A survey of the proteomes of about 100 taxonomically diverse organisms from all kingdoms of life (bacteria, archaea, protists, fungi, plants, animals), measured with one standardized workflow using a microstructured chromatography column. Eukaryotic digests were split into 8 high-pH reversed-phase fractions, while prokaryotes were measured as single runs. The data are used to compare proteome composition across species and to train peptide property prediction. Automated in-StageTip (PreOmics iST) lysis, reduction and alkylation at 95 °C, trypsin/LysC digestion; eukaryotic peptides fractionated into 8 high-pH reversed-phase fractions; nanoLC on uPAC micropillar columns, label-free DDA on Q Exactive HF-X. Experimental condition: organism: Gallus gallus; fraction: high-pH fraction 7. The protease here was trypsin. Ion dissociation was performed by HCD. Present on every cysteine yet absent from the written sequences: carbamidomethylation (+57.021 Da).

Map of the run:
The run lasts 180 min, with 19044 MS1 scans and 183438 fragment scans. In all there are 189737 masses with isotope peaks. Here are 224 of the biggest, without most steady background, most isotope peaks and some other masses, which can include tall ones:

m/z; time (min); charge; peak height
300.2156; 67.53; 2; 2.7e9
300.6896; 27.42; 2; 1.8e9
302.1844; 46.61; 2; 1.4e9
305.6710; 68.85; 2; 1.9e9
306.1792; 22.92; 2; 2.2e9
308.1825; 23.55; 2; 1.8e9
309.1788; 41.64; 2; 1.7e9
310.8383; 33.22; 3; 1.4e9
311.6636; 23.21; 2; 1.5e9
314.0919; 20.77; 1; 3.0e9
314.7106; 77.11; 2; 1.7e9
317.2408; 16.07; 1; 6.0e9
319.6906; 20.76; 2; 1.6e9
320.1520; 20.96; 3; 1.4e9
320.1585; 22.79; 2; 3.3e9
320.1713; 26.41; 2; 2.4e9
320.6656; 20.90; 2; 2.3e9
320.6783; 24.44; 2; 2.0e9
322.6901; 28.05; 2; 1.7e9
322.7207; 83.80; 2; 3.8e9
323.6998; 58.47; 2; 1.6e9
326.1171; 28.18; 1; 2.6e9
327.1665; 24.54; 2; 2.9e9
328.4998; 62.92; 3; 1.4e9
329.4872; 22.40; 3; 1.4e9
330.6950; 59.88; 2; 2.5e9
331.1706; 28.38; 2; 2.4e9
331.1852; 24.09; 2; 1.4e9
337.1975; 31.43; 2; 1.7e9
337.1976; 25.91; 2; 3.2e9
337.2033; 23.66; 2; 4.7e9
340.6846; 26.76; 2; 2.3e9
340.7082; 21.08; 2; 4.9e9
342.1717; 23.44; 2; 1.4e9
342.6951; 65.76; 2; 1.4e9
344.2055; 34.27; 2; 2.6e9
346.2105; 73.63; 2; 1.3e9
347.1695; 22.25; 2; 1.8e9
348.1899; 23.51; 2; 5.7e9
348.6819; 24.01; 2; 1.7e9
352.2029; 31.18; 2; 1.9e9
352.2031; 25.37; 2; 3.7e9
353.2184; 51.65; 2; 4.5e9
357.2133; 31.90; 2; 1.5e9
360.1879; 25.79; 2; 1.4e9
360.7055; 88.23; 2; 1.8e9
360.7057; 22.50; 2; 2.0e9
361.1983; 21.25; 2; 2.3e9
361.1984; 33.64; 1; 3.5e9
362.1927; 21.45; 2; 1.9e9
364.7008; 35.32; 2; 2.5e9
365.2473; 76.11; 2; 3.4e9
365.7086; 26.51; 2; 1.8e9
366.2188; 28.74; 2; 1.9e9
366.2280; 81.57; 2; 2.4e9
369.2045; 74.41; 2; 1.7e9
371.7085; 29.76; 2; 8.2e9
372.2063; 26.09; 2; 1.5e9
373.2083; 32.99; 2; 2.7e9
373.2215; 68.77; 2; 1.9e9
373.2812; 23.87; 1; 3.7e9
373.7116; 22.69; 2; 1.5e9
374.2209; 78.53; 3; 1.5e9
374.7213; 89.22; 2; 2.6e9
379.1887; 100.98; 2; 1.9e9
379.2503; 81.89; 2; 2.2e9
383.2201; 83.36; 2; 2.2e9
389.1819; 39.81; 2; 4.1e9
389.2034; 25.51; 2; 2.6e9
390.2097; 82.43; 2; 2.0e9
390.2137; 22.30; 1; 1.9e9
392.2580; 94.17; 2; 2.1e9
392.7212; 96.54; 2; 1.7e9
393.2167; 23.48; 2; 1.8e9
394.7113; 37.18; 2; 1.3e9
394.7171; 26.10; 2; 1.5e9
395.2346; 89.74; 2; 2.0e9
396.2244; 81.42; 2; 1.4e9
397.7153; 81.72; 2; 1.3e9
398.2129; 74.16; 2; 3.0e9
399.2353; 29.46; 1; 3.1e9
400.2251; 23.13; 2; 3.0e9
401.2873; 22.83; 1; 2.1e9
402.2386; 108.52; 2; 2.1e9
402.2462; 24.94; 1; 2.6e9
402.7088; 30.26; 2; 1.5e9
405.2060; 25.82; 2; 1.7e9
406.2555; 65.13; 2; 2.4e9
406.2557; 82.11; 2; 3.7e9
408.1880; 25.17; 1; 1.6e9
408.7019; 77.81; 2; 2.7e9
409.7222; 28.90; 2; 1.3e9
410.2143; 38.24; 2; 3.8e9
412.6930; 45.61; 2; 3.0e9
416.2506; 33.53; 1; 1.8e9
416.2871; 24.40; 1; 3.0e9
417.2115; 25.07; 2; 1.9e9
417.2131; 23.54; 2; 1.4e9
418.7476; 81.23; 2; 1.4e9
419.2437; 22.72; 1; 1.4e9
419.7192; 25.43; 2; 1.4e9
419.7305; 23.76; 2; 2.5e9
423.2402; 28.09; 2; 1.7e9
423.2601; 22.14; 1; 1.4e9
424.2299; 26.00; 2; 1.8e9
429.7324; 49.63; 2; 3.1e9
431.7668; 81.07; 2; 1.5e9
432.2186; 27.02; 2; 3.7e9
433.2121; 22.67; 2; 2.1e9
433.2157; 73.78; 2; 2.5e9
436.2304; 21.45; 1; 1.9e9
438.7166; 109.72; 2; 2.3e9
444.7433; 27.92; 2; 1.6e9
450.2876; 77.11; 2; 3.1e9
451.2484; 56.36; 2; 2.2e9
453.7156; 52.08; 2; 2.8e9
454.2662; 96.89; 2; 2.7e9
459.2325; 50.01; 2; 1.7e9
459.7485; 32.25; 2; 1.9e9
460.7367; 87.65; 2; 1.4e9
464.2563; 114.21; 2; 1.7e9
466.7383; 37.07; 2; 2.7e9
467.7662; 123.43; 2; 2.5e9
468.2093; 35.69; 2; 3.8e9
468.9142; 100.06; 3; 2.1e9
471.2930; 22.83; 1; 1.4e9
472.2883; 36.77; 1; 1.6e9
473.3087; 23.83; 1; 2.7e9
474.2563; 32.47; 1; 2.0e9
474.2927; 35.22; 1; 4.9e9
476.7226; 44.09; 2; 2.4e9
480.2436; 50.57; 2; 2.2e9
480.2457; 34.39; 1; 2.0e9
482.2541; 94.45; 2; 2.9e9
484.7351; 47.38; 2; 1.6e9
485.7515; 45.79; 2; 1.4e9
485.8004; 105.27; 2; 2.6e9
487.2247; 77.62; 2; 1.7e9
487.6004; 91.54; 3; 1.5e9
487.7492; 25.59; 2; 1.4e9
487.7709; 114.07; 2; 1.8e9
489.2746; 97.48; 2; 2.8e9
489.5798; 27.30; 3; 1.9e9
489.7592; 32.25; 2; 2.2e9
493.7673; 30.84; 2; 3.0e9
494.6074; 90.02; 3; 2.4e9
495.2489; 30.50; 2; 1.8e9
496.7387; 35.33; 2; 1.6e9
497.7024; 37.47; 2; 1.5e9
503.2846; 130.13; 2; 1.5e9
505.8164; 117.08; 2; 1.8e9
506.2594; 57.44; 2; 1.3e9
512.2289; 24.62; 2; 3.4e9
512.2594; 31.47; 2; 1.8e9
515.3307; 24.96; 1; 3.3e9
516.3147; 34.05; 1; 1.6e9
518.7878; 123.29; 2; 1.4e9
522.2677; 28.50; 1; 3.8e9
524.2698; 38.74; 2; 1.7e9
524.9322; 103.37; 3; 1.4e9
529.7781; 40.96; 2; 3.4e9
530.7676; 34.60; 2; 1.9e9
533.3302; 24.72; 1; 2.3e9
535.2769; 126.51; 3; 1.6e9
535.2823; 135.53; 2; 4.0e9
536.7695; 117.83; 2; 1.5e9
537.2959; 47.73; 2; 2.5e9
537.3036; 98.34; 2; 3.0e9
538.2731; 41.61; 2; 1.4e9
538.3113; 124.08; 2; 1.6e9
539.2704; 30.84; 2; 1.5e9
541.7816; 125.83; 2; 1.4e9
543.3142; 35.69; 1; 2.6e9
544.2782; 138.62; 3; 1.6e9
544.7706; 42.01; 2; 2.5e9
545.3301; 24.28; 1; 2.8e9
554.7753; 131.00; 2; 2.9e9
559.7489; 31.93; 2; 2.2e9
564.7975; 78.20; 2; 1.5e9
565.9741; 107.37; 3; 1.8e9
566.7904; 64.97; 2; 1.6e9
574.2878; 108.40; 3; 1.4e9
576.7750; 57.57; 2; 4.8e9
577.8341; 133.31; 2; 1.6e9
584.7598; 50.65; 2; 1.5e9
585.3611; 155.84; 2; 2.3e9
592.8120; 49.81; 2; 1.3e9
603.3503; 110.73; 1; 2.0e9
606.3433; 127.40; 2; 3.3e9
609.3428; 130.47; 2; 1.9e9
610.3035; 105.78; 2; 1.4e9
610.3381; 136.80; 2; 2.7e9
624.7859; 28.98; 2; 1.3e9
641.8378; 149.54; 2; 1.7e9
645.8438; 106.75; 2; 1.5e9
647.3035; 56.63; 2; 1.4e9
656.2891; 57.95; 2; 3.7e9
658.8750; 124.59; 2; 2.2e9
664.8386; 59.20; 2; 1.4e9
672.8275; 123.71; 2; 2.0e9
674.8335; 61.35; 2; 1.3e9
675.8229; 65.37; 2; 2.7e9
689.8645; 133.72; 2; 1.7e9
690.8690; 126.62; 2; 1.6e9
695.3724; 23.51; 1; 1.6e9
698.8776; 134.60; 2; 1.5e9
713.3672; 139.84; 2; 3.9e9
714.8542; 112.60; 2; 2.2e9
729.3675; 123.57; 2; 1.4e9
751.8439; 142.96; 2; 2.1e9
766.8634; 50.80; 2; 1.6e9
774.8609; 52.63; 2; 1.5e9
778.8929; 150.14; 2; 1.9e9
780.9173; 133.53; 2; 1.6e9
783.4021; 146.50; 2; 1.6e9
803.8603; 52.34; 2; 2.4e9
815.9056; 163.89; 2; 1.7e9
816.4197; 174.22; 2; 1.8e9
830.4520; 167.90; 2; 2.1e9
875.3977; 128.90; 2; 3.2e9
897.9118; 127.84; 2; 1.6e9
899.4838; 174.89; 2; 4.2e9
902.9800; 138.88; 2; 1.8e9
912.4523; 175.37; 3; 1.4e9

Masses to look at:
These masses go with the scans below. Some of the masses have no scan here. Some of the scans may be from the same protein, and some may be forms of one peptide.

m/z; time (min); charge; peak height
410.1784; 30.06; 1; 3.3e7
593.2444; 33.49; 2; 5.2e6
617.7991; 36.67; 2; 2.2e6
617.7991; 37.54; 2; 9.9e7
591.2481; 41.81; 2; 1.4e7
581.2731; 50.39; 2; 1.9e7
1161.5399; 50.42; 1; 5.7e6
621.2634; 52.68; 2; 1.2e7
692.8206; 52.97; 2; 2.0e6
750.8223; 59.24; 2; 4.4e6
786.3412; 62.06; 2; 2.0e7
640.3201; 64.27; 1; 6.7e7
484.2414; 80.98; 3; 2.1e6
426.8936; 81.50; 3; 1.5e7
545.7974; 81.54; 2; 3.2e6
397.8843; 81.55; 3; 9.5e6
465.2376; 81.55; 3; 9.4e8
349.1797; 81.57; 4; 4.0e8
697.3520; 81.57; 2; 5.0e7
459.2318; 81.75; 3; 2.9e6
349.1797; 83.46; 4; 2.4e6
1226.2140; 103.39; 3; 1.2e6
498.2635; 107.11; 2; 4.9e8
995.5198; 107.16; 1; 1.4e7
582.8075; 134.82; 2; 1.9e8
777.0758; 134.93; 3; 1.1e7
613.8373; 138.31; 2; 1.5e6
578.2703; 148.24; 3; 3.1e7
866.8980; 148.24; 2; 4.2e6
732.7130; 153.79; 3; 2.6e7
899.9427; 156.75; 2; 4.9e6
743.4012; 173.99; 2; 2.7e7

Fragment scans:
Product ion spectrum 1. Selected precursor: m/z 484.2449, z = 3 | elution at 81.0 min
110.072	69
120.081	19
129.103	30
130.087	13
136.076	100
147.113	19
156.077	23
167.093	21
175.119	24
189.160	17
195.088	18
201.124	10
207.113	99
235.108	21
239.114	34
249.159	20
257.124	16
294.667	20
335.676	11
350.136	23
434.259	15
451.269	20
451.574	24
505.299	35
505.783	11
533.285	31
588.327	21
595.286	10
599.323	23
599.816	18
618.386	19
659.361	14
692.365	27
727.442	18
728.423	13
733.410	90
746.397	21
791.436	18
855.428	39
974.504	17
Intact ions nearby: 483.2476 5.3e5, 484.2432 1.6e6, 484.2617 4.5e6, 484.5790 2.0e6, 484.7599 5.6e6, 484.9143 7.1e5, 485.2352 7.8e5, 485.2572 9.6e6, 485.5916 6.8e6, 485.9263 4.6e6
Possible sequences: no reliable match

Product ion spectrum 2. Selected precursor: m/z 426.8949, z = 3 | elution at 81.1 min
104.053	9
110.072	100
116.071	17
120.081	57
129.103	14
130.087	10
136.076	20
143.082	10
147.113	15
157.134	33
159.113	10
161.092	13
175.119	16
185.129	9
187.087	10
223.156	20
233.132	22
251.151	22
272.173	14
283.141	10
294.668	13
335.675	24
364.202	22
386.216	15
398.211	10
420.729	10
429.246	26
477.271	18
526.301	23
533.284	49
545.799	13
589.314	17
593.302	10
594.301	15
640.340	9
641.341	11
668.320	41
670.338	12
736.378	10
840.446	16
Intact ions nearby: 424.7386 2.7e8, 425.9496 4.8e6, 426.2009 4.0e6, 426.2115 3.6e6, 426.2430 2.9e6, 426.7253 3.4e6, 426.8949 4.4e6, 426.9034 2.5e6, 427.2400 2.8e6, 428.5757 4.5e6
Possible sequences:
1) STHLGLHFNPR | 0.99
Source protein: Beta-galactoside-binding lectin (CG-1B, P07583)
Assigned peaks:
110.07 → H immonium
120.08 → F immonium
161.09 → a2
175.12 → y1
223.16 → internal-HL-28
251.15 → internal-HL
272.17 → y2
335.68 → y5(2+)
364.20 → y9(3+)
386.22 → y3
420.73 → y7(2+)
477.27 → y8(2+)
533.28 → y4
545.80 → y9(2+)
670.34 → y5
840.45 → y7

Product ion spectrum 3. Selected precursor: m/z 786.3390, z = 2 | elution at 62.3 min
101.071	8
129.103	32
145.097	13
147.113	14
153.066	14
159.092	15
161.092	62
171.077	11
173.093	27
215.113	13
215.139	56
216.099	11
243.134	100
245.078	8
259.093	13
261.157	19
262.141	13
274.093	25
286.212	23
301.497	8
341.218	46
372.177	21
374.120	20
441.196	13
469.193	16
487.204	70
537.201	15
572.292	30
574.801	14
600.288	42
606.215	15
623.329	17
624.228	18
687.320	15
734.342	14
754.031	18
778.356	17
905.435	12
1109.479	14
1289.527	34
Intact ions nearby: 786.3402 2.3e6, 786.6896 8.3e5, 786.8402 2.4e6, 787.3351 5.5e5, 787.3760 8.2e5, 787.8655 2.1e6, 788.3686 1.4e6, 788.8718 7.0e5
Possible sequences:
1) LEEDISSSM[+15.9949]TNSTAA | 0.99
Source protein: Poly(rC)-binding protein 2 (Pcbp2, Q61990, Mus musculus)
Assigned peaks:
145.10 → internal-TA-28
161.09 → y2
173.09 → internal-TA
215.14 → a2
216.10 → internal-TN
243.13 → b2
245.08 → internal-ED
259.09 → internal-EE
262.14 → y3
372.18 → b3
374.12 → internal-EED
469.19 → b4-18
487.20 → b4
572.29 → a5
600.29 → b5
687.32 → b6

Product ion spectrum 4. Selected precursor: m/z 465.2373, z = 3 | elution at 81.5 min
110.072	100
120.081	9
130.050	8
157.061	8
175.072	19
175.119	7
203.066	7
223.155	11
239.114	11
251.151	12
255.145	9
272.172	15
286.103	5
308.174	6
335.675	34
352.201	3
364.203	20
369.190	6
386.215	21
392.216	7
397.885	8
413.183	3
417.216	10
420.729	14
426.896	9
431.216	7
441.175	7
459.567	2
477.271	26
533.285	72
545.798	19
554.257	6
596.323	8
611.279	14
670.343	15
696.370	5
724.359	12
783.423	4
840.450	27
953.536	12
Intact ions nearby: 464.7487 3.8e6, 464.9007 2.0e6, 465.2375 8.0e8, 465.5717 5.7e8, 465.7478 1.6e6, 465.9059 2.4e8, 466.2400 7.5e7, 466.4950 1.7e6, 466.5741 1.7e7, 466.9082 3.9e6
Compared with scan 2, the neutral mass is about 115.03 Da heavier. Shared peaks include scan 2's y4, y5, y5(2+), y7, y7(2+), y8(2+), y9(2+) and y9(3+).
Possible sequences:
1) DSTHLGLHFNPR | 0.99
Source protein: Beta-galactoside-binding lectin (CG-1B, P07583)
Assigned peaks:
110.07 → H immonium
120.08 → F immonium
175.07 → a2
175.12 → y1
203.07 → b2
223.16 → internal-HL-28
239.11 → internal-TH
251.15 → internal-HL
255.15 → y2-17
272.17 → y2
286.10 → b3-18
308.17 → internal-HLG
335.68 → y5(2+)
352.20 → internal-THL
364.20 → y9(3+)
369.19 → y3-17
386.22 → y3
392.22 → y6(2+)
397.89 → y10(3+)
420.73 → y7(2+)
426.90 → y11(3+)
431.22 → b8(2+)
441.18 → b4
459.57 → prec-17(3+)
477.27 → y8(2+)
533.29 → y4
545.80 → y9(2+)
554.26 → b5
596.32 → y10(2+)
611.28 → b6
670.34 → y5
696.37 → a7
724.36 → b7
783.42 → y6
840.45 → y7
953.54 → y8

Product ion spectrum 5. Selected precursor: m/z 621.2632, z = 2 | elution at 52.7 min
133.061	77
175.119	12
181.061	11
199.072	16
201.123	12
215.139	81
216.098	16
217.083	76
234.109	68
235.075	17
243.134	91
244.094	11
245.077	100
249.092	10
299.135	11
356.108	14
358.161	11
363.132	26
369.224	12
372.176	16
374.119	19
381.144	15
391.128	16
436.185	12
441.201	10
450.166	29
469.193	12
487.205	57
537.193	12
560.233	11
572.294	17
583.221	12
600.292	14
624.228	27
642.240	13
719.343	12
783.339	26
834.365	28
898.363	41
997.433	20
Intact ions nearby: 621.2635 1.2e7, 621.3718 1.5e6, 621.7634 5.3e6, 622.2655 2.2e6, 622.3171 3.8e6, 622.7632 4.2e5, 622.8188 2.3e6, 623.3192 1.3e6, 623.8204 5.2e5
Relative to scan 3, the neutral mass is about 330.15 Da lighter. Recurring here: scan 3's b2, b3, b4 and b5.
Possible sequences:
1) LEEDISSSM[+15.9949]TN | 0.99
Source protein: Poly(rC)-binding protein 2 (Pcbp2, Q61990, Mus musculus)
Assigned peaks:
133.06 → y1
201.12 → internal-IS
215.14 → a2
216.10 → y2-18
217.08 → y2-17
234.11 → y2
235.08 → internal-SM[+15.9949]
243.13 → b2
245.08 → internal-ED
249.09 → internal-M[+15.9949]T
356.11 → internal-EED-18
358.16 → internal-EDI
363.13 → y3-18
372.18 → b3
374.12 → internal-EED
381.14 → y3
450.17 → y4-18
469.19 → b4-18
487.21 → b4
537.19 → y5-18
572.29 → a5
600.29 → b5
624.23 → y6-18
642.24 → y6

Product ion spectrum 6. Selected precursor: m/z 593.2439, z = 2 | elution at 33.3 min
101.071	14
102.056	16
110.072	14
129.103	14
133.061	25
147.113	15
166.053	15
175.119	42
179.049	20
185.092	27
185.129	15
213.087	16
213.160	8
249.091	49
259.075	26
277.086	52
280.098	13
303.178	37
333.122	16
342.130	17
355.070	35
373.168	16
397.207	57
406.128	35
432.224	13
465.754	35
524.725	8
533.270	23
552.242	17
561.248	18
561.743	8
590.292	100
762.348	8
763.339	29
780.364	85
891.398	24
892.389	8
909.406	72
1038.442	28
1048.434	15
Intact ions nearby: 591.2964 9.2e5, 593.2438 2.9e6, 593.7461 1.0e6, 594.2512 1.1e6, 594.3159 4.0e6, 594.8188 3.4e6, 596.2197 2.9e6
Possible sequences:
1) M[+15.9949]EEW[+3.9949]GTEQR | 0.90
Source protein: Beta-galactoside-binding lectin (CG-1B, P07583)
Assigned peaks:
101.07 → Q immonium
102.06 → E immonium
175.12 → y1
213.09 → b2-64
249.09 → a2
259.08 → b2-18
277.09 → b2
303.18 → y2
342.13 → b3-64
406.13 → b3
432.22 → y3
533.27 → y4
561.25 → prec-64(2+)
590.29 → y5
762.35 → y6-18
763.34 → y6-17
780.36 → y6
891.40 → y7-18
892.39 → y7-17
909.41 → y7
1038.44 → y8

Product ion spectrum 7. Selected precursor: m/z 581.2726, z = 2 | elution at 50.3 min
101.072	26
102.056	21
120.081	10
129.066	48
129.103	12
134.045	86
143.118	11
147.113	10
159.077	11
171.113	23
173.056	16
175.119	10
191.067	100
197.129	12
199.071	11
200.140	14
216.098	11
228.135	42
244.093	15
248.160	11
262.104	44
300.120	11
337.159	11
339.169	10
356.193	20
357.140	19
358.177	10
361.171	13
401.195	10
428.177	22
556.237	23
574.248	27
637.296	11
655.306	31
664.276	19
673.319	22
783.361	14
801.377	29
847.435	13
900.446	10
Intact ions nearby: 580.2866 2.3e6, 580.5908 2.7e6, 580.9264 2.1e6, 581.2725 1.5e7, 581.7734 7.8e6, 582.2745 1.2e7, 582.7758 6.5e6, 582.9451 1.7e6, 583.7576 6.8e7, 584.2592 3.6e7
Possible sequences:
1) ESTGAQVQVAGD | 0.99
Source protein: Poly(rC)-binding protein 2 (Pcbp2, Q61990, Mus musculus) (or a close relative)
Assigned peaks:
101.07 → Q immonium
102.06 → a1
129.07 → internal-GA
134.05 → y1
143.12 → internal-VA-28
159.08 → internal-TG
171.11 → internal-VA
173.06 → y2-18
191.07 → y2
199.07 → b2-18
200.14 → internal-QV-28
228.14 → internal-QV
244.09 → y3-18
262.10 → y3
300.12 → b3-18
356.19 → internal-QVQ
357.14 → b4-18
361.17 → y4
428.18 → b5-18
556.24 → b6-18
574.25 → b6
655.31 → b7-18
673.32 → b7
783.36 → b8-18
801.38 → b8
900.45 → b9

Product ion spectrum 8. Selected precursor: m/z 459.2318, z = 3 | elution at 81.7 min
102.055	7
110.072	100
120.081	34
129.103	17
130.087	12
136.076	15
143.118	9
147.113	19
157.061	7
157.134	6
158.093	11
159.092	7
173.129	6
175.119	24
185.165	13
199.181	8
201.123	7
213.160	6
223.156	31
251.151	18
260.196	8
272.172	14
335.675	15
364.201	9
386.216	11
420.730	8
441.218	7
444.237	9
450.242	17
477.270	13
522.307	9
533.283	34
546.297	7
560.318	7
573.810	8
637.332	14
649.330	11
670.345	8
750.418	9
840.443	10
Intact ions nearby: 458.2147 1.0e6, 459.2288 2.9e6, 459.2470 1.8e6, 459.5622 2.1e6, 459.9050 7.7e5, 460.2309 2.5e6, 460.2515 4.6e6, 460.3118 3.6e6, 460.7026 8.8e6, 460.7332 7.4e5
Possible sequences:
1) D[-18.0106]STHLGLHFNPR | 0.40
2) DST[-18.0106]HLGLHFNPR | 0.25
3) DS[-18.0106]THLGLHFNPR | 0.20
The doubt is over which residue is modified.
Source protein: Beta-galactoside-binding lectin (CG-1B, P07583)
Assigned peaks (top candidate):
110.07 → H immonium
120.08 → F immonium
157.06 → a2
158.09 → y1-17
175.12 → y1
223.16 → internal-HL-28
251.15 → internal-HL
272.17 → y2
335.68 → y5(2+)
364.20 → y9(3+)
386.22 → y3
420.73 → y7(2+)
477.27 → y8(2+)
533.28 → y4
670.35 → y5
840.44 → y7

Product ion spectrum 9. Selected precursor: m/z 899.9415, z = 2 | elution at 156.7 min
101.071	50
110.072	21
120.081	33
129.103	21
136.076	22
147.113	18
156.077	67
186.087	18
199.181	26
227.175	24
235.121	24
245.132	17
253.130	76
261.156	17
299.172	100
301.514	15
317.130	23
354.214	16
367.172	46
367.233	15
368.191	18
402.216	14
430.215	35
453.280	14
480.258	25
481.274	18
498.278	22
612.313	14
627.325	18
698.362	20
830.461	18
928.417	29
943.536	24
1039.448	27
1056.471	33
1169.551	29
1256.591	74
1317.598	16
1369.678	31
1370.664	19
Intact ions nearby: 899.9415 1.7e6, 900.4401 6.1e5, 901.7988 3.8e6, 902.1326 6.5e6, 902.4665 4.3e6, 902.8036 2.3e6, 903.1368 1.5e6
Possible sequences:
1) LGQMLSIQDDAFINPH | 0.99
Source protein: Atypical kinase COQ8A, mitochondrial (COQ8A, F1NGM2)
Assigned peaks:
101.07 → Q immonium
110.07 → H immonium
120.08 → F immonium
156.08 → y1
186.09 → internal-GQ
235.12 → y2-18
245.13 → internal-ML
253.13 → y2
299.17 → b3
317.13 → internal-GQM
367.17 → y3
402.22 → a4
430.22 → b4
480.26 → y4
612.31 → b6-18
627.33 → y5
698.36 → y6
928.42 → y8
1039.45 → y9-17
1056.47 → y9
1169.55 → y10
1256.59 → y11
1369.68 → y12

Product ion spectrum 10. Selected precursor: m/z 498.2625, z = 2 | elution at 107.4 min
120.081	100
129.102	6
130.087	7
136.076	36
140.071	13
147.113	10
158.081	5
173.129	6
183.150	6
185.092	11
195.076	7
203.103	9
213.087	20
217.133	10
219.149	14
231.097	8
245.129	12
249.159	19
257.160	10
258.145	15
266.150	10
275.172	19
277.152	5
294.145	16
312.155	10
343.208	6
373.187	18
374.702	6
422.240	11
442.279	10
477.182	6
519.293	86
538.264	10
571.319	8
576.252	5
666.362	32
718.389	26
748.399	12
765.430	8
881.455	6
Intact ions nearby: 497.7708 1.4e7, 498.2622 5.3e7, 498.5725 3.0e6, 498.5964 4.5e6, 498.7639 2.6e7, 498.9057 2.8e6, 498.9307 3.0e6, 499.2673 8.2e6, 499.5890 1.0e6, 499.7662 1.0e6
Possible sequences:
1) ETVFPFQK | 0.99
Source protein: Beta-galactoside-binding lectin (CG-1B, P07583)
Assigned peaks:
120.08 → F immonium
129.10 → y1-18
130.09 → y1-17
147.11 → y1
203.10 → a2
213.09 → b2-18
217.13 → internal-FP-28
231.10 → b2
245.13 → internal-FP
257.16 → y2-18
258.15 → y2-17
275.17 → y2
312.16 → b3-18
373.19 → internal-PFQ
374.70 → y6-17(2+)
422.24 → y3
519.29 → y4
666.36 → y5
748.40 → y6-17
765.43 → y6

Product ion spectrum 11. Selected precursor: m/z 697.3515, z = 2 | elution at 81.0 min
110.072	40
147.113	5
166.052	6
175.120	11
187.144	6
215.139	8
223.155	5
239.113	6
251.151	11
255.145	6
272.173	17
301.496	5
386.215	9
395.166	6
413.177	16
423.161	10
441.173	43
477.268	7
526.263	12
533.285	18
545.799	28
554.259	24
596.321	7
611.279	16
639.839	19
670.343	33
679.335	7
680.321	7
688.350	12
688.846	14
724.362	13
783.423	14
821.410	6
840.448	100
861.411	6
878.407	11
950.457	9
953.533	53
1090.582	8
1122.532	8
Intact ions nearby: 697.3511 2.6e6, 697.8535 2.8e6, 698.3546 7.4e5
The same neutral mass as scan 4, in a different charge state and at about the same time. Recurring here: that scan's y4, y5, y6, y7, y8, y8(2+), y9(2+) and y10(2+).
Possible sequences:
1) DSTHLGLHFNPR | 0.99
Source protein: Beta-galactoside-binding lectin (CG-1B, P07583)
Assigned peaks:
110.07 → H immonium
175.12 → y1
223.16 → internal-HL-28
239.11 → internal-TH
251.15 → internal-HL
255.15 → y2-17
272.17 → y2
386.22 → y3
413.18 → a4
423.16 → b4-18
441.17 → b4
477.27 → y8(2+)
526.26 → a5
533.29 → y4
545.80 → y9(2+)
554.26 → b5
596.32 → y10(2+)
611.28 → b6
639.84 → y11(2+)
670.34 → y5
688.35 → prec-18(2+)
688.85 → prec-17(2+)
724.36 → b7
783.42 → y6
840.45 → y7
953.53 → y8
1090.58 → y9
1122.53 → b10

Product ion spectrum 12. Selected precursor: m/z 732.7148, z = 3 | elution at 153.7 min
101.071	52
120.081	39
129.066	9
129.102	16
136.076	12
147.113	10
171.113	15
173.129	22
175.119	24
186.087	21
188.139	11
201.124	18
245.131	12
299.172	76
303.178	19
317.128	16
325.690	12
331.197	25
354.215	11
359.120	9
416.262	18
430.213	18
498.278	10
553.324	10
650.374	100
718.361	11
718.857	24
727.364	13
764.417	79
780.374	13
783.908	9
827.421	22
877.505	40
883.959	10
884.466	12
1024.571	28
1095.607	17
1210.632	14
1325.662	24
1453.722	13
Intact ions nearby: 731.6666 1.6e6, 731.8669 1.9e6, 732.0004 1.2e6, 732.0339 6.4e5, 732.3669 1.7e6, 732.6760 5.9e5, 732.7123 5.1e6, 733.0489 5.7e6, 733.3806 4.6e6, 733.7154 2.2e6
Compared with scan 9, the neutral mass is about 397.25 Da heavier. The peaks in common include scan 9's b3 and b4. Moved by the same mass: scan 9's y1 to 553.32 (y4 here), y2 to 650.37 (y5 here), y3 to 764.42 (y6 here), y4 to 877.51 (y7 here), y5 to 1024.57 (y8 here).
Possible sequences:
1) LGQMLSIQDDAFINPHLQR | 0.99
Source protein: Atypical kinase COQ8A, mitochondrial (COQ8A, F1NGM2)
Assigned peaks:
101.07 → Q immonium
120.08 → F immonium
171.11 → b2
173.13 → internal-LS-28
175.12 → y1
186.09 → internal-GQ
201.12 → internal-LS
245.13 → internal-ML
299.17 → b3
303.18 → y2
317.13 → internal-GQM
325.69 → y5(2+)
359.12 → internal-QDD
416.26 → y3
430.21 → b4
553.32 → y4
650.37 → y5
718.36 → y12-18(2+)
718.86 → y12-17(2+)
727.36 → y12(2+)
764.42 → y6
783.91 → y13(2+)
827.42 → y14(2+)
877.51 → y7
883.96 → y15(2+)
884.47 → y15(2+)+i
1024.57 → y8
1095.61 → y9
1210.63 → y10
1325.66 → y11
1453.72 → y12

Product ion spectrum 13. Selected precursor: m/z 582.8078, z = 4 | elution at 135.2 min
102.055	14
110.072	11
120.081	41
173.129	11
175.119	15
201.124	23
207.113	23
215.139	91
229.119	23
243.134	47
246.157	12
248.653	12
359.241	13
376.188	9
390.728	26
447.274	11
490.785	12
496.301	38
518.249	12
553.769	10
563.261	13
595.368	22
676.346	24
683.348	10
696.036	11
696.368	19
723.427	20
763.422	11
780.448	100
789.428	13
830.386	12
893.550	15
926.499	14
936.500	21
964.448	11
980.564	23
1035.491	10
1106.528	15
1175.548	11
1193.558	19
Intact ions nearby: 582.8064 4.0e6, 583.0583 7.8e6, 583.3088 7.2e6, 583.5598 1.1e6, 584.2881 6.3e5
Possible sequences:
1) LESFEERPFAAASIGQVHLAR | 0.99
Source protein: Atypical kinase COQ8A, mitochondrial (COQ8A, F1NGM2)
Assigned peaks:
102.06 → E immonium
110.07 → H immonium
120.08 → F immonium
173.13 → internal-SI-28
175.12 → y1
201.12 → internal-SI
215.14 → a2
243.13 → b2
246.16 → y2
248.65 → y4(2+)
359.24 → y3
390.73 → y7(2+)
447.27 → y8(2+)
490.79 → y9(2+)
496.30 → y4
595.37 → y5
696.04 → y19(3+)
696.37 → y19(3+)+i
723.43 → y6
763.42 → y7-17
780.45 → y7
926.50 → y17(2+)
980.56 → y9
Another precursor seems to contribute: VEFILEQMR, charge 2, m/z 582.81; its peaks: b2 229.12, b3 376.19, y4 563.26, y5 676.35, y6 789.43, y7 936.50

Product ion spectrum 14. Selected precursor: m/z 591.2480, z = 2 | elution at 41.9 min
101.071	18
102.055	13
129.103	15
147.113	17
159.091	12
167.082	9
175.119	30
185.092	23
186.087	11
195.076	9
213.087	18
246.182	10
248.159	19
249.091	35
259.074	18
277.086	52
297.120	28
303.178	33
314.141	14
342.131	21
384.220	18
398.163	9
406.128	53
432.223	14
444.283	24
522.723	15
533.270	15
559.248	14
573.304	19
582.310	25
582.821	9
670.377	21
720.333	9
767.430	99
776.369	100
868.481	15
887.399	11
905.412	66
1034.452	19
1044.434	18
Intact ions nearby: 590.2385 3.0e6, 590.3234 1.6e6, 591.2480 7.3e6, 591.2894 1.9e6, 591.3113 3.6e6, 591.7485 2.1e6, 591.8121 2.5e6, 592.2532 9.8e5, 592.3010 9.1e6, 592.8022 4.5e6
Relative to scan 6, this peptide measures about 3.99 Da lighter. Recurring here: that scan's b2, b3, y1, y2, y3 and y4. Moved by the same mass: scan 6's y6 to 776.37, y7 to 905.41, y8 to 1034.45.
Possible sequences:
1) M[+15.9949]EEWGTEQR | 0.95
Source protein: Beta-galactoside-binding lectin (CG-1B, P07583)
Assigned peaks:
101.07 → Q immonium
102.06 → E immonium
159.09 → W immonium
175.12 → y1
213.09 → b2-64
249.09 → a2
259.07 → b2-18
277.09 → b2
303.18 → y2
342.13 → b3-64
406.13 → b3
432.22 → y3
533.27 → y4
559.25 → prec-64(2+)
776.37 → y6
887.40 → y7-18
905.41 → y7
1034.45 → y8

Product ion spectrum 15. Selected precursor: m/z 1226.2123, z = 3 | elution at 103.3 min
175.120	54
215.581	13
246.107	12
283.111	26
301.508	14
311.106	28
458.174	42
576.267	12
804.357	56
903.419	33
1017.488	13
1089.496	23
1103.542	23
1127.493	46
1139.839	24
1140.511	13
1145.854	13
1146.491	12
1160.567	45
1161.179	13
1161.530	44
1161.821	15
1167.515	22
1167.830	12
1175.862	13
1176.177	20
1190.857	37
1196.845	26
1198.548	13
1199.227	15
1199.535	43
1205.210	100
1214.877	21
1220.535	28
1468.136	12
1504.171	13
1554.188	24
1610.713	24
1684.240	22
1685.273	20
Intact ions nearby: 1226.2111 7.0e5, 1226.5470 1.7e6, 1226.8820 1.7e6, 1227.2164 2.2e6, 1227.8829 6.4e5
Possible sequences: unknown

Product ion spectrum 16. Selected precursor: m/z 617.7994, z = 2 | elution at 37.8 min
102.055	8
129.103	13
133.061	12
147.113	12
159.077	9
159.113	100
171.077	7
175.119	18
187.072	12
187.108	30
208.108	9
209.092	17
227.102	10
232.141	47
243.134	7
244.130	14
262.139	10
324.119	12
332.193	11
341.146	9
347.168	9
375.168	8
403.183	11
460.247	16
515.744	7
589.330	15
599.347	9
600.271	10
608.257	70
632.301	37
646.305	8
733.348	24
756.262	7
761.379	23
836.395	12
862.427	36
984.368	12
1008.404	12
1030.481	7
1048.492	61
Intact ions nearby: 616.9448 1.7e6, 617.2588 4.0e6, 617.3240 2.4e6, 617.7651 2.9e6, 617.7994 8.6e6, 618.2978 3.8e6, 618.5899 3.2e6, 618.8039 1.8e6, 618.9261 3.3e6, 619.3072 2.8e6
Possible sequences:
1) SVGETGDSGLGQK | 0.99
Source protein: Atypical kinase COQ8A, mitochondrial (COQ8A, F1NGM2)
Assigned peaks:
102.06 → E immonium
129.10 → y1-18
147.11 → y1
159.08 → internal-TG
159.11 → a2
187.07 → internal-GE
187.11 → b2
244.13 → b3
332.19 → y3
515.74 → y11-18(2+)
589.33 → y6
761.38 → y8
862.43 → y9
1030.48 → y11-18
1048.49 → y11

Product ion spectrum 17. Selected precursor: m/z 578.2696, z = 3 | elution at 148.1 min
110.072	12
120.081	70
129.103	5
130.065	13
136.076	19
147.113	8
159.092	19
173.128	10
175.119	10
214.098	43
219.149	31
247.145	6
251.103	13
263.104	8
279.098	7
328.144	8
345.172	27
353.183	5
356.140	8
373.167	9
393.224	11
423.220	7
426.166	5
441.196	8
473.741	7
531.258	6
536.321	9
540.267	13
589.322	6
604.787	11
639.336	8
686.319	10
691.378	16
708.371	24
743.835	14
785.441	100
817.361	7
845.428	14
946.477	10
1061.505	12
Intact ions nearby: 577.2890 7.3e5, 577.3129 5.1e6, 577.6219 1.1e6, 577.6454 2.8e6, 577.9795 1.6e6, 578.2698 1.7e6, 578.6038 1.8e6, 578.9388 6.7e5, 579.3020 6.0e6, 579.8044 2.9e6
Possible sequences:
1) VFDYFDTHGDFTLR | 0.99
Source protein: Beta-galactoside-binding lectin (CG-1B, P07583)
Assigned peaks:
110.07 → H immonium
120.08 → F immonium
136.08 → Y immonium
175.12 → y1
219.15 → a2
247.15 → b2
251.10 → internal-DY-28
263.10 → internal-FD
279.10 → internal-DY
423.22 → y7(2+)
426.17 → internal-FDY
473.74 → y8(2+)
531.26 → y9(2+)
536.32 → y4
604.79 → y10(2+)
686.32 → y11(2+)
708.37 → y6
743.84 → y12(2+)
817.36 → y13(2+)
845.43 → y7
946.48 → y8
1061.51 → y9

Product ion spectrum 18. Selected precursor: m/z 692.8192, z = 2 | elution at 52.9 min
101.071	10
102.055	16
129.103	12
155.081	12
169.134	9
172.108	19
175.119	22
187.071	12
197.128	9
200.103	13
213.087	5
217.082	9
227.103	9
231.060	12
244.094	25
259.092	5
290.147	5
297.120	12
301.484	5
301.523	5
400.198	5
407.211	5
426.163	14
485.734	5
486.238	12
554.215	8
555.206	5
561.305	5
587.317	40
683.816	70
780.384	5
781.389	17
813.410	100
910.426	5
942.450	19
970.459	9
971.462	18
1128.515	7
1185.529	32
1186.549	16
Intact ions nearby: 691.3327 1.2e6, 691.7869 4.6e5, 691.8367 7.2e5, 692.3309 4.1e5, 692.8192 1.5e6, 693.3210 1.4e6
Possible sequences:
1) QAGGEEPEPSLDR | 0.99
Source protein: A-kinase interacting protein 1 (AKIP1, A0A8V0ZL76)
Assigned peaks:
101.07 → a1
102.06 → E immonium
172.11 → a2
175.12 → y1
187.07 → internal-GE
200.10 → b2
227.10 → internal-EP
244.09 → internal-GGE
259.09 → internal-EE
290.15 → y2
297.12 → b4-17
407.21 → y7(2+)
426.16 → b5-17
554.22 → b6-18
555.21 → b6-17
587.32 → y5
683.82 → prec-18(2+)
813.41 → y7
942.45 → y8
1128.52 → y10
1185.53 → y11

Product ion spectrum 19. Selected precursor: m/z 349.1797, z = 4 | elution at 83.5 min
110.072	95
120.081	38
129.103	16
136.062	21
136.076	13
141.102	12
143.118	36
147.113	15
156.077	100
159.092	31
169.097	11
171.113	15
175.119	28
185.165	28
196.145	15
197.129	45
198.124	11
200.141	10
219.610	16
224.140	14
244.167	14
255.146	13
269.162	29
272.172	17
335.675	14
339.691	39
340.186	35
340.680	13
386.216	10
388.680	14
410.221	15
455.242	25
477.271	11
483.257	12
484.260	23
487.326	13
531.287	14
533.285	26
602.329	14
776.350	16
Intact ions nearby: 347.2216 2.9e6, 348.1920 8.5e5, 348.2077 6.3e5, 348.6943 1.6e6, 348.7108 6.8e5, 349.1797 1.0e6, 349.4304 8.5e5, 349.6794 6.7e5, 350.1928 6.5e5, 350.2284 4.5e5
The same neutral mass as scan 4, in a different charge state, but 2 min later. The peaks in common include scan 4's y1, y2, y3, y4, y5(2+) and y8(2+).
Possible sequences:
1) DSTHLGLHFNPR | 0.99
Source protein: Beta-galactoside-binding lectin (CG-1B, P07583)
Assigned peaks:
110.07 → H immonium
120.08 → F immonium
175.12 → y1
255.15 → y2-17
272.17 → y2
335.68 → y5(2+)
386.22 → y3
455.24 → internal-GLHF
477.27 → y8(2+)
533.29 → y4

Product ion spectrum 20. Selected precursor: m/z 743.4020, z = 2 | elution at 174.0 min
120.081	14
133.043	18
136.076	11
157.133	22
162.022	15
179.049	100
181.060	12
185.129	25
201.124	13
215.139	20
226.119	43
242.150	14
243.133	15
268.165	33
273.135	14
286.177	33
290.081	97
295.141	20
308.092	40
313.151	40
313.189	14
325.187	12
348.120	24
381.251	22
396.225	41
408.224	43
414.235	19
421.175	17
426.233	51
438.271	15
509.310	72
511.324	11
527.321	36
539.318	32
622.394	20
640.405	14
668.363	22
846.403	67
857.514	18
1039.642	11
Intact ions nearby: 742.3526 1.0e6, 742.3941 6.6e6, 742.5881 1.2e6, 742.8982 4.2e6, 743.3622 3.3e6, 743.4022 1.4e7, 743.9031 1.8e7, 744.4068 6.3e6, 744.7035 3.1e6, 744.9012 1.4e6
Possible sequences:
1) AITIAGIPQSIIEC | 0.99
Source protein: Poly(rC)-binding protein 2 (Pcbp2, Q61990, Mus musculus)
Assigned peaks:
133.04 → C(cam) immonium
157.13 → a2
179.05 → y1
185.13 → b2
201.12 → internal-SI
215.14 → internal-IT
226.12 → internal-PQ
242.15 → internal-IAG
243.13 → internal-IE
268.17 → b3-18
286.18 → b3
290.08 → y2-18
295.14 → internal-PQS-18
308.09 → y2
313.15 → internal-PQS
381.25 → b4-18
396.23 → internal-GIPQ
421.18 → y3
426.23 → internal-IPQS
509.31 → b6-18
527.32 → b6
539.32 → internal-PQSII
622.39 → b7-18
640.41 → b7
668.36 → internal-PQSIIE
846.40 → y7

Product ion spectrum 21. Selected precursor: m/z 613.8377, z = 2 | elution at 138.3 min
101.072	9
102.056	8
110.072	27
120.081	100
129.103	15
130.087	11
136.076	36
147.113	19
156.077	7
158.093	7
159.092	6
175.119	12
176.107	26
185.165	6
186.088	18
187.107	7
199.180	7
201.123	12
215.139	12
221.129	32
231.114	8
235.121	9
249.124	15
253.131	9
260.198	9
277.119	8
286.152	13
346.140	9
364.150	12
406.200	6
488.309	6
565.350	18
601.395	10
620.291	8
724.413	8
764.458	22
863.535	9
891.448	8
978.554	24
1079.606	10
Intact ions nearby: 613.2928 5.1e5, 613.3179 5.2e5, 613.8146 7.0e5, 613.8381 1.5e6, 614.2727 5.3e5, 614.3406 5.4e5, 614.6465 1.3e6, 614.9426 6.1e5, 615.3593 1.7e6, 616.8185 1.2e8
Possible sequences:
1) FTDVYIEVIK | 0.99
Source protein: Atypical kinase COQ8A, mitochondrial (COQ8A, F1NGM2)
Assigned peaks:
102.06 → E immonium
120.08 → F immonium
129.10 → y1-18
130.09 → y1-17
136.08 → Y immonium
147.11 → y1
221.13 → a2
231.11 → b2-18
249.12 → b2
260.20 → y2
346.14 → b3-18
364.15 → b3
406.20 → internal-YIE
488.31 → y4
601.40 → y5
764.46 → y6
863.54 → y7
978.55 → y8
1079.61 → y9

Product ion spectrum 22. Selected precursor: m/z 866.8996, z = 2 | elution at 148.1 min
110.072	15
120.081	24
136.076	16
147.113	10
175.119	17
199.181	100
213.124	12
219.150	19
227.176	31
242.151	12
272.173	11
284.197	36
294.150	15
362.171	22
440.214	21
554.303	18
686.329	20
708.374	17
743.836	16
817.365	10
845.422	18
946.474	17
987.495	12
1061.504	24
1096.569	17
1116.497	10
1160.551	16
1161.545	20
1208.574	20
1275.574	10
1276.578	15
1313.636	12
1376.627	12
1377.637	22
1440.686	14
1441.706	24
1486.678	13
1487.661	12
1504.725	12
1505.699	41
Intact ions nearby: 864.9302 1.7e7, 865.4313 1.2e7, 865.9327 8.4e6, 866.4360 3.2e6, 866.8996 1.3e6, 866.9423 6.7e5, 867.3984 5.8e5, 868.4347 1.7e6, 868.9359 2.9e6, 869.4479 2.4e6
The same neutral mass as scan 17, in a different charge state and at about the same time. Recurring here: scan 17's y1, y6, y7, y8, y9, y11(2+), y12(2+) and y13(2+).
Possible sequences:
1) VFDYFDTHGDFTLR | 0.99
Source protein: Beta-galactoside-binding lectin (CG-1B, P07583)
Assigned peaks:
110.07 → H immonium
120.08 → F immonium
136.08 → Y immonium
175.12 → y1
219.15 → a2
362.17 → b3
686.33 → y11(2+)
708.37 → y6
743.84 → y12(2+)
817.37 → y13(2+)
845.42 → y7
946.47 → y8
1061.50 → y9
1208.57 → y10
1486.68 → y12

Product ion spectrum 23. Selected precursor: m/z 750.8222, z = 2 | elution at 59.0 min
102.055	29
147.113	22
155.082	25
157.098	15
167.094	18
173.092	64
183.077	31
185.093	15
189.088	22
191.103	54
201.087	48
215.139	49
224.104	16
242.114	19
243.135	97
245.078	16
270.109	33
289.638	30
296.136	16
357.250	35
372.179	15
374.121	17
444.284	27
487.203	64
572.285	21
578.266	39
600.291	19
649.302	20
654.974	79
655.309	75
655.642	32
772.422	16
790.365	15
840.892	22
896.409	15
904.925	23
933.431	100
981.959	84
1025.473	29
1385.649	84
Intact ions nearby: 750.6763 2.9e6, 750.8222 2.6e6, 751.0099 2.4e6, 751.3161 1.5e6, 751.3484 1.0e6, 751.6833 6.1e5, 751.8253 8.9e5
Compared with scan 3, the neutral mass is about 71.03 Da lighter. Shared peaks include that scan's b2, b3, b4 and b5. Shifted by that mass: that scan's y3 to 191.10 (y2 here).
Possible sequences:
1) LEEDISSSM[+15.9949]TNSTA | 0.90
Source protein: Poly(rC)-binding protein 2 (Pcbp2, Q61990, Mus musculus)
Assigned peaks:
102.06 → E immonium
173.09 → y2-18
191.10 → y2
215.14 → a2
243.14 → b2
372.18 → b3
374.12 → internal-EED
487.20 → b4
600.29 → b5

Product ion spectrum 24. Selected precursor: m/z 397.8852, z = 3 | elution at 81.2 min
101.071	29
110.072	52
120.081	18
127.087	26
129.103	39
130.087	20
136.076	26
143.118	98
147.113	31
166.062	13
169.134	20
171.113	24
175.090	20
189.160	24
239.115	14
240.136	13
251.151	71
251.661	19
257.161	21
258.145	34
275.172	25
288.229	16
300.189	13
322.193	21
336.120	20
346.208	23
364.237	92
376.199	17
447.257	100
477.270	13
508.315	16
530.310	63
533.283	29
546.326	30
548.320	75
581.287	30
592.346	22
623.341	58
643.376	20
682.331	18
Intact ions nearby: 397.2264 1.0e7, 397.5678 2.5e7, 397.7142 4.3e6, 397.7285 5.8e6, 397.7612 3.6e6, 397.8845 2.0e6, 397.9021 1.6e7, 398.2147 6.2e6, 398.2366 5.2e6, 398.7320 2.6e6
Possible sequences: no confident match

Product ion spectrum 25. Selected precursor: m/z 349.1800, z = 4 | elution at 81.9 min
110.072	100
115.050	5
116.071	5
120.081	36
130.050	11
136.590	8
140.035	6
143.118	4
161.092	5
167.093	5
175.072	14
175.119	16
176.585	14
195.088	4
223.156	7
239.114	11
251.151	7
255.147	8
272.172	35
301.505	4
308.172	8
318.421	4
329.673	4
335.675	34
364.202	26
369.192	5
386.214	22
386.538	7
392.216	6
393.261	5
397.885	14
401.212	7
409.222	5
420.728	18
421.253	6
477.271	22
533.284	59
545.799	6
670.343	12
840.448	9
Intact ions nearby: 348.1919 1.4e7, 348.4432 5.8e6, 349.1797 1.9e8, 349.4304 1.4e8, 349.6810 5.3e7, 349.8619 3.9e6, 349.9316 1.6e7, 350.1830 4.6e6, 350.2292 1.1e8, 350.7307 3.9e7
The same neutral mass as scan 4, at another charge and at about the same time. Recurring here: scan 4's y5(2+), y6(2+), y7, y7(2+), y8(2+), y9(2+), y9(3+) and y10(3+).
Possible sequences:
1) DSTHLGLHFNPR | 0.99
Source protein: Beta-galactoside-binding lectin (CG-1B, P07583)
Assigned peaks:
110.07 → H immonium
120.08 → F immonium
136.59 → y2(2+)
175.07 → a2
175.12 → y1
223.16 → internal-HL-28
239.11 → internal-TH
251.15 → internal-HL
255.15 → y2-17
272.17 → y2
308.17 → internal-HLG
335.68 → y5(2+)
364.20 → y9(3+)
369.19 → y3-17
386.21 → y3
392.22 → y6(2+)
397.89 → y10(3+)
409.22 → internal-THLG
420.73 → y7(2+)
421.25 → internal-HLGL
477.27 → y8(2+)
533.28 → y4
545.80 → y9(2+)
670.34 → y5
840.45 → y7

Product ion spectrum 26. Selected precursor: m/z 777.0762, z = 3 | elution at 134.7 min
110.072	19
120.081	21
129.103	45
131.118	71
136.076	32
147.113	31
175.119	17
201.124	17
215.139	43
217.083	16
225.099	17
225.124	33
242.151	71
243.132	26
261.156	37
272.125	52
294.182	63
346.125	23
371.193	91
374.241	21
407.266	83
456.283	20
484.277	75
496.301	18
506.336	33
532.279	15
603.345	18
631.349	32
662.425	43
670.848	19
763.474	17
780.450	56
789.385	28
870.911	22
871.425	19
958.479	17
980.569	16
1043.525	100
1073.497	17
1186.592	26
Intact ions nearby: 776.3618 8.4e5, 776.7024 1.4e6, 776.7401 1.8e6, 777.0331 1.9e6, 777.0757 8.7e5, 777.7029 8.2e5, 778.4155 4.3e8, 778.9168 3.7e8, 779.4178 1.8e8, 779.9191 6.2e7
Possible sequences:
1) LESFEERPFAAASIGQVHLAR selected as M+1 | 0.80
2) none of these | 0.20
Source protein: Atypical kinase COQ8A, mitochondrial (COQ8A, F1NGM2), if the peptide is right
Assigned peaks:
110.07 → H immonium
120.08 → F immonium
175.12 → y1
215.14 → a2
225.12 → b2-18
243.13 → b2
496.30 → y4
780.45 → y7
980.57 → y9

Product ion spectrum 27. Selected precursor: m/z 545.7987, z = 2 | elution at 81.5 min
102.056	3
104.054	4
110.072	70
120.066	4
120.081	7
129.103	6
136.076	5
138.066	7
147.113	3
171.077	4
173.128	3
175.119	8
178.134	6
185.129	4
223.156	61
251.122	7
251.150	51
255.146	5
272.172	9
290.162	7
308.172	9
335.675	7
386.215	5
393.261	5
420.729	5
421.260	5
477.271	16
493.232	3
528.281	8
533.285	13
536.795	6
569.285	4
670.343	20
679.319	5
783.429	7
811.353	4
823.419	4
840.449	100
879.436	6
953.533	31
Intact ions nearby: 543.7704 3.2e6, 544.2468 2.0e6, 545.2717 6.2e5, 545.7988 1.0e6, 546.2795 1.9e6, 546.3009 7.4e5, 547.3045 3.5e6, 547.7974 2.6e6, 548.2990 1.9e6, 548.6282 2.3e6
Relative to scan 2, the neutral mass is about 188.08 Da lighter. The peaks in common include that scan's y2, y3, y4, y5, y5(2+), y7, y7(2+) and y8(2+).
Possible sequences:
1) HLGLHFNPR | 0.99
Source protein: Beta-galactoside-binding lectin (CG-1B, P07583)
Assigned peaks:
110.07 → H immonium
120.08 → F immonium
175.12 → y1
223.16 → a2
251.15 → b2
255.15 → y2-17
272.17 → y2
290.16 → b3-18
308.17 → b3
335.68 → y5(2+)
386.22 → y3
393.26 → a4
420.73 → y7(2+)
421.26 → b4
477.27 → y8(2+)
533.29 → y4
536.80 → prec-18(2+)
670.34 → y5
783.43 → y6
823.42 → y7-17
840.45 → y7
953.53 → y8

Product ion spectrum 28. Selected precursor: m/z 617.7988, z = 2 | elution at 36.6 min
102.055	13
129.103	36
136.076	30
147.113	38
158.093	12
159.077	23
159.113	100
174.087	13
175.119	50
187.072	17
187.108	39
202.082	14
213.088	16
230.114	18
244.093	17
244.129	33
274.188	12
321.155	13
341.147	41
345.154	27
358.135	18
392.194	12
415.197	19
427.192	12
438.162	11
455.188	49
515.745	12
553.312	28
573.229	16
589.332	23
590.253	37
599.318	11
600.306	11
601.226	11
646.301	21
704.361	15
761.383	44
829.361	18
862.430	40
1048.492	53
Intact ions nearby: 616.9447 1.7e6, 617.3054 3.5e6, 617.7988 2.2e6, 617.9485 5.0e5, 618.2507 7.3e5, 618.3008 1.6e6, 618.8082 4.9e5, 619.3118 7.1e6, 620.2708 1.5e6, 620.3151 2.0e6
Same precursor as scan 16. The peaks in common include that scan's b2, b3, y1, y6, y8, y9 and y11.
Possible sequences:
1) SVGETGDSGLGQK | 0.99
Source protein: Atypical kinase COQ8A, mitochondrial (COQ8A, F1NGM2)
Assigned peaks:
102.06 → E immonium
129.10 → y1-18
147.11 → y1
159.11 → a2
187.11 → b2
244.13 → b3
515.75 → y11-18(2+)
589.33 → y6
704.36 → y7
761.38 → y8
862.43 → y9
1048.49 → y11

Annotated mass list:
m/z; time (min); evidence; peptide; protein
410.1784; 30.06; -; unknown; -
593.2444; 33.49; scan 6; M[+15.9949]EEW[+3.9949]GTEQR; CG-1B
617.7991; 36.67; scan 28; SVGETGDSGLGQK; COQ8A
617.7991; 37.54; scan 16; SVGETGDSGLGQK; COQ8A
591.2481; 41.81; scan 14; M[+15.9949]EEWGTEQR; CG-1B
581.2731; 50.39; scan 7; ESTGAQVQVAGD; Pcbp2 (or a close relative)
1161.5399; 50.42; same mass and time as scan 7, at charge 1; ESTGAQVQVAGD; Pcbp2 (or a close relative)
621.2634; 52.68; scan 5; LEEDISSSM[+15.9949]TN; Pcbp2
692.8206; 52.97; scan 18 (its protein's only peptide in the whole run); QAGGEEPEPSLDR; AKIP1 (rests on one peptide)
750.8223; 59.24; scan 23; LEEDISSSM[+15.9949]TNSTA; Pcbp2
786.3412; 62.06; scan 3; LEEDISSSM[+15.9949]TNSTAA; Pcbp2
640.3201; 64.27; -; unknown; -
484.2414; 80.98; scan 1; unknown; -
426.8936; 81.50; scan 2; STHLGLHFNPR; CG-1B
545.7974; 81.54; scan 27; HLGLHFNPR; CG-1B
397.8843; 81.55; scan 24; unknown; -
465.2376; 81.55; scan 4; DSTHLGLHFNPR; CG-1B
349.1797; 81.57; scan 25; DSTHLGLHFNPR; CG-1B
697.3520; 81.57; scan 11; DSTHLGLHFNPR; CG-1B
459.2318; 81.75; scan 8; D[-18.0106]STHLGLHFNPR (site uncertain); CG-1B
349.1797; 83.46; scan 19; DSTHLGLHFNPR; CG-1B
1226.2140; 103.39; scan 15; unknown; -
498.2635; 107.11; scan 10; ETVFPFQK; CG-1B
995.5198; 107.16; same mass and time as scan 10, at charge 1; ETVFPFQK; CG-1B
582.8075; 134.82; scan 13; LESFEERPFAAASIGQVHLAR; COQ8A
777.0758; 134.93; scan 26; LESFEERPFAAASIGQVHLAR selected as M+1 (uncertain); COQ8A, if the peptide is right
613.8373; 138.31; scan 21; FTDVYIEVIK; COQ8A
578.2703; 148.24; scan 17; VFDYFDTHGDFTLR; CG-1B
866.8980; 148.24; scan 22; VFDYFDTHGDFTLR; CG-1B
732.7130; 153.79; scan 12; LGQMLSIQDDAFINPHLQR; COQ8A
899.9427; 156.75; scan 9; LGQMLSIQDDAFINPH; COQ8A
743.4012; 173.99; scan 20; AITIAGIPQSIIEC; Pcbp2

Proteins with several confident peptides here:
- Scans 2, 4, 6, 8, 10, 11, 14, 17, 19, 22, 25 and 27: 6 peptides of Beta-galactoside-binding lectin (CG-1B, P07583). These scans cover residues 39-50, 67-83 and 117-130 of its 135 residues.
- Scans 3, 5, 7, 20 and 23: 5 peptides of Poly(rC)-binding protein 2 (Pcbp2, Q61990, Mus musculus). These scans cover residues 79-93, 125-136 and 145-158 of its 362 residues. 1 of the peptides could also come from a close relative.
- Scans 9, 12, 13, 16, 21 and 28: 5 peptides of Atypical kinase COQ8A, mitochondrial (COQ8A, F1NGM2). These scans cover residues 120-132, 275-293, 326-346 and 516-525 of its 648 residues. Scan 26 may belong here too.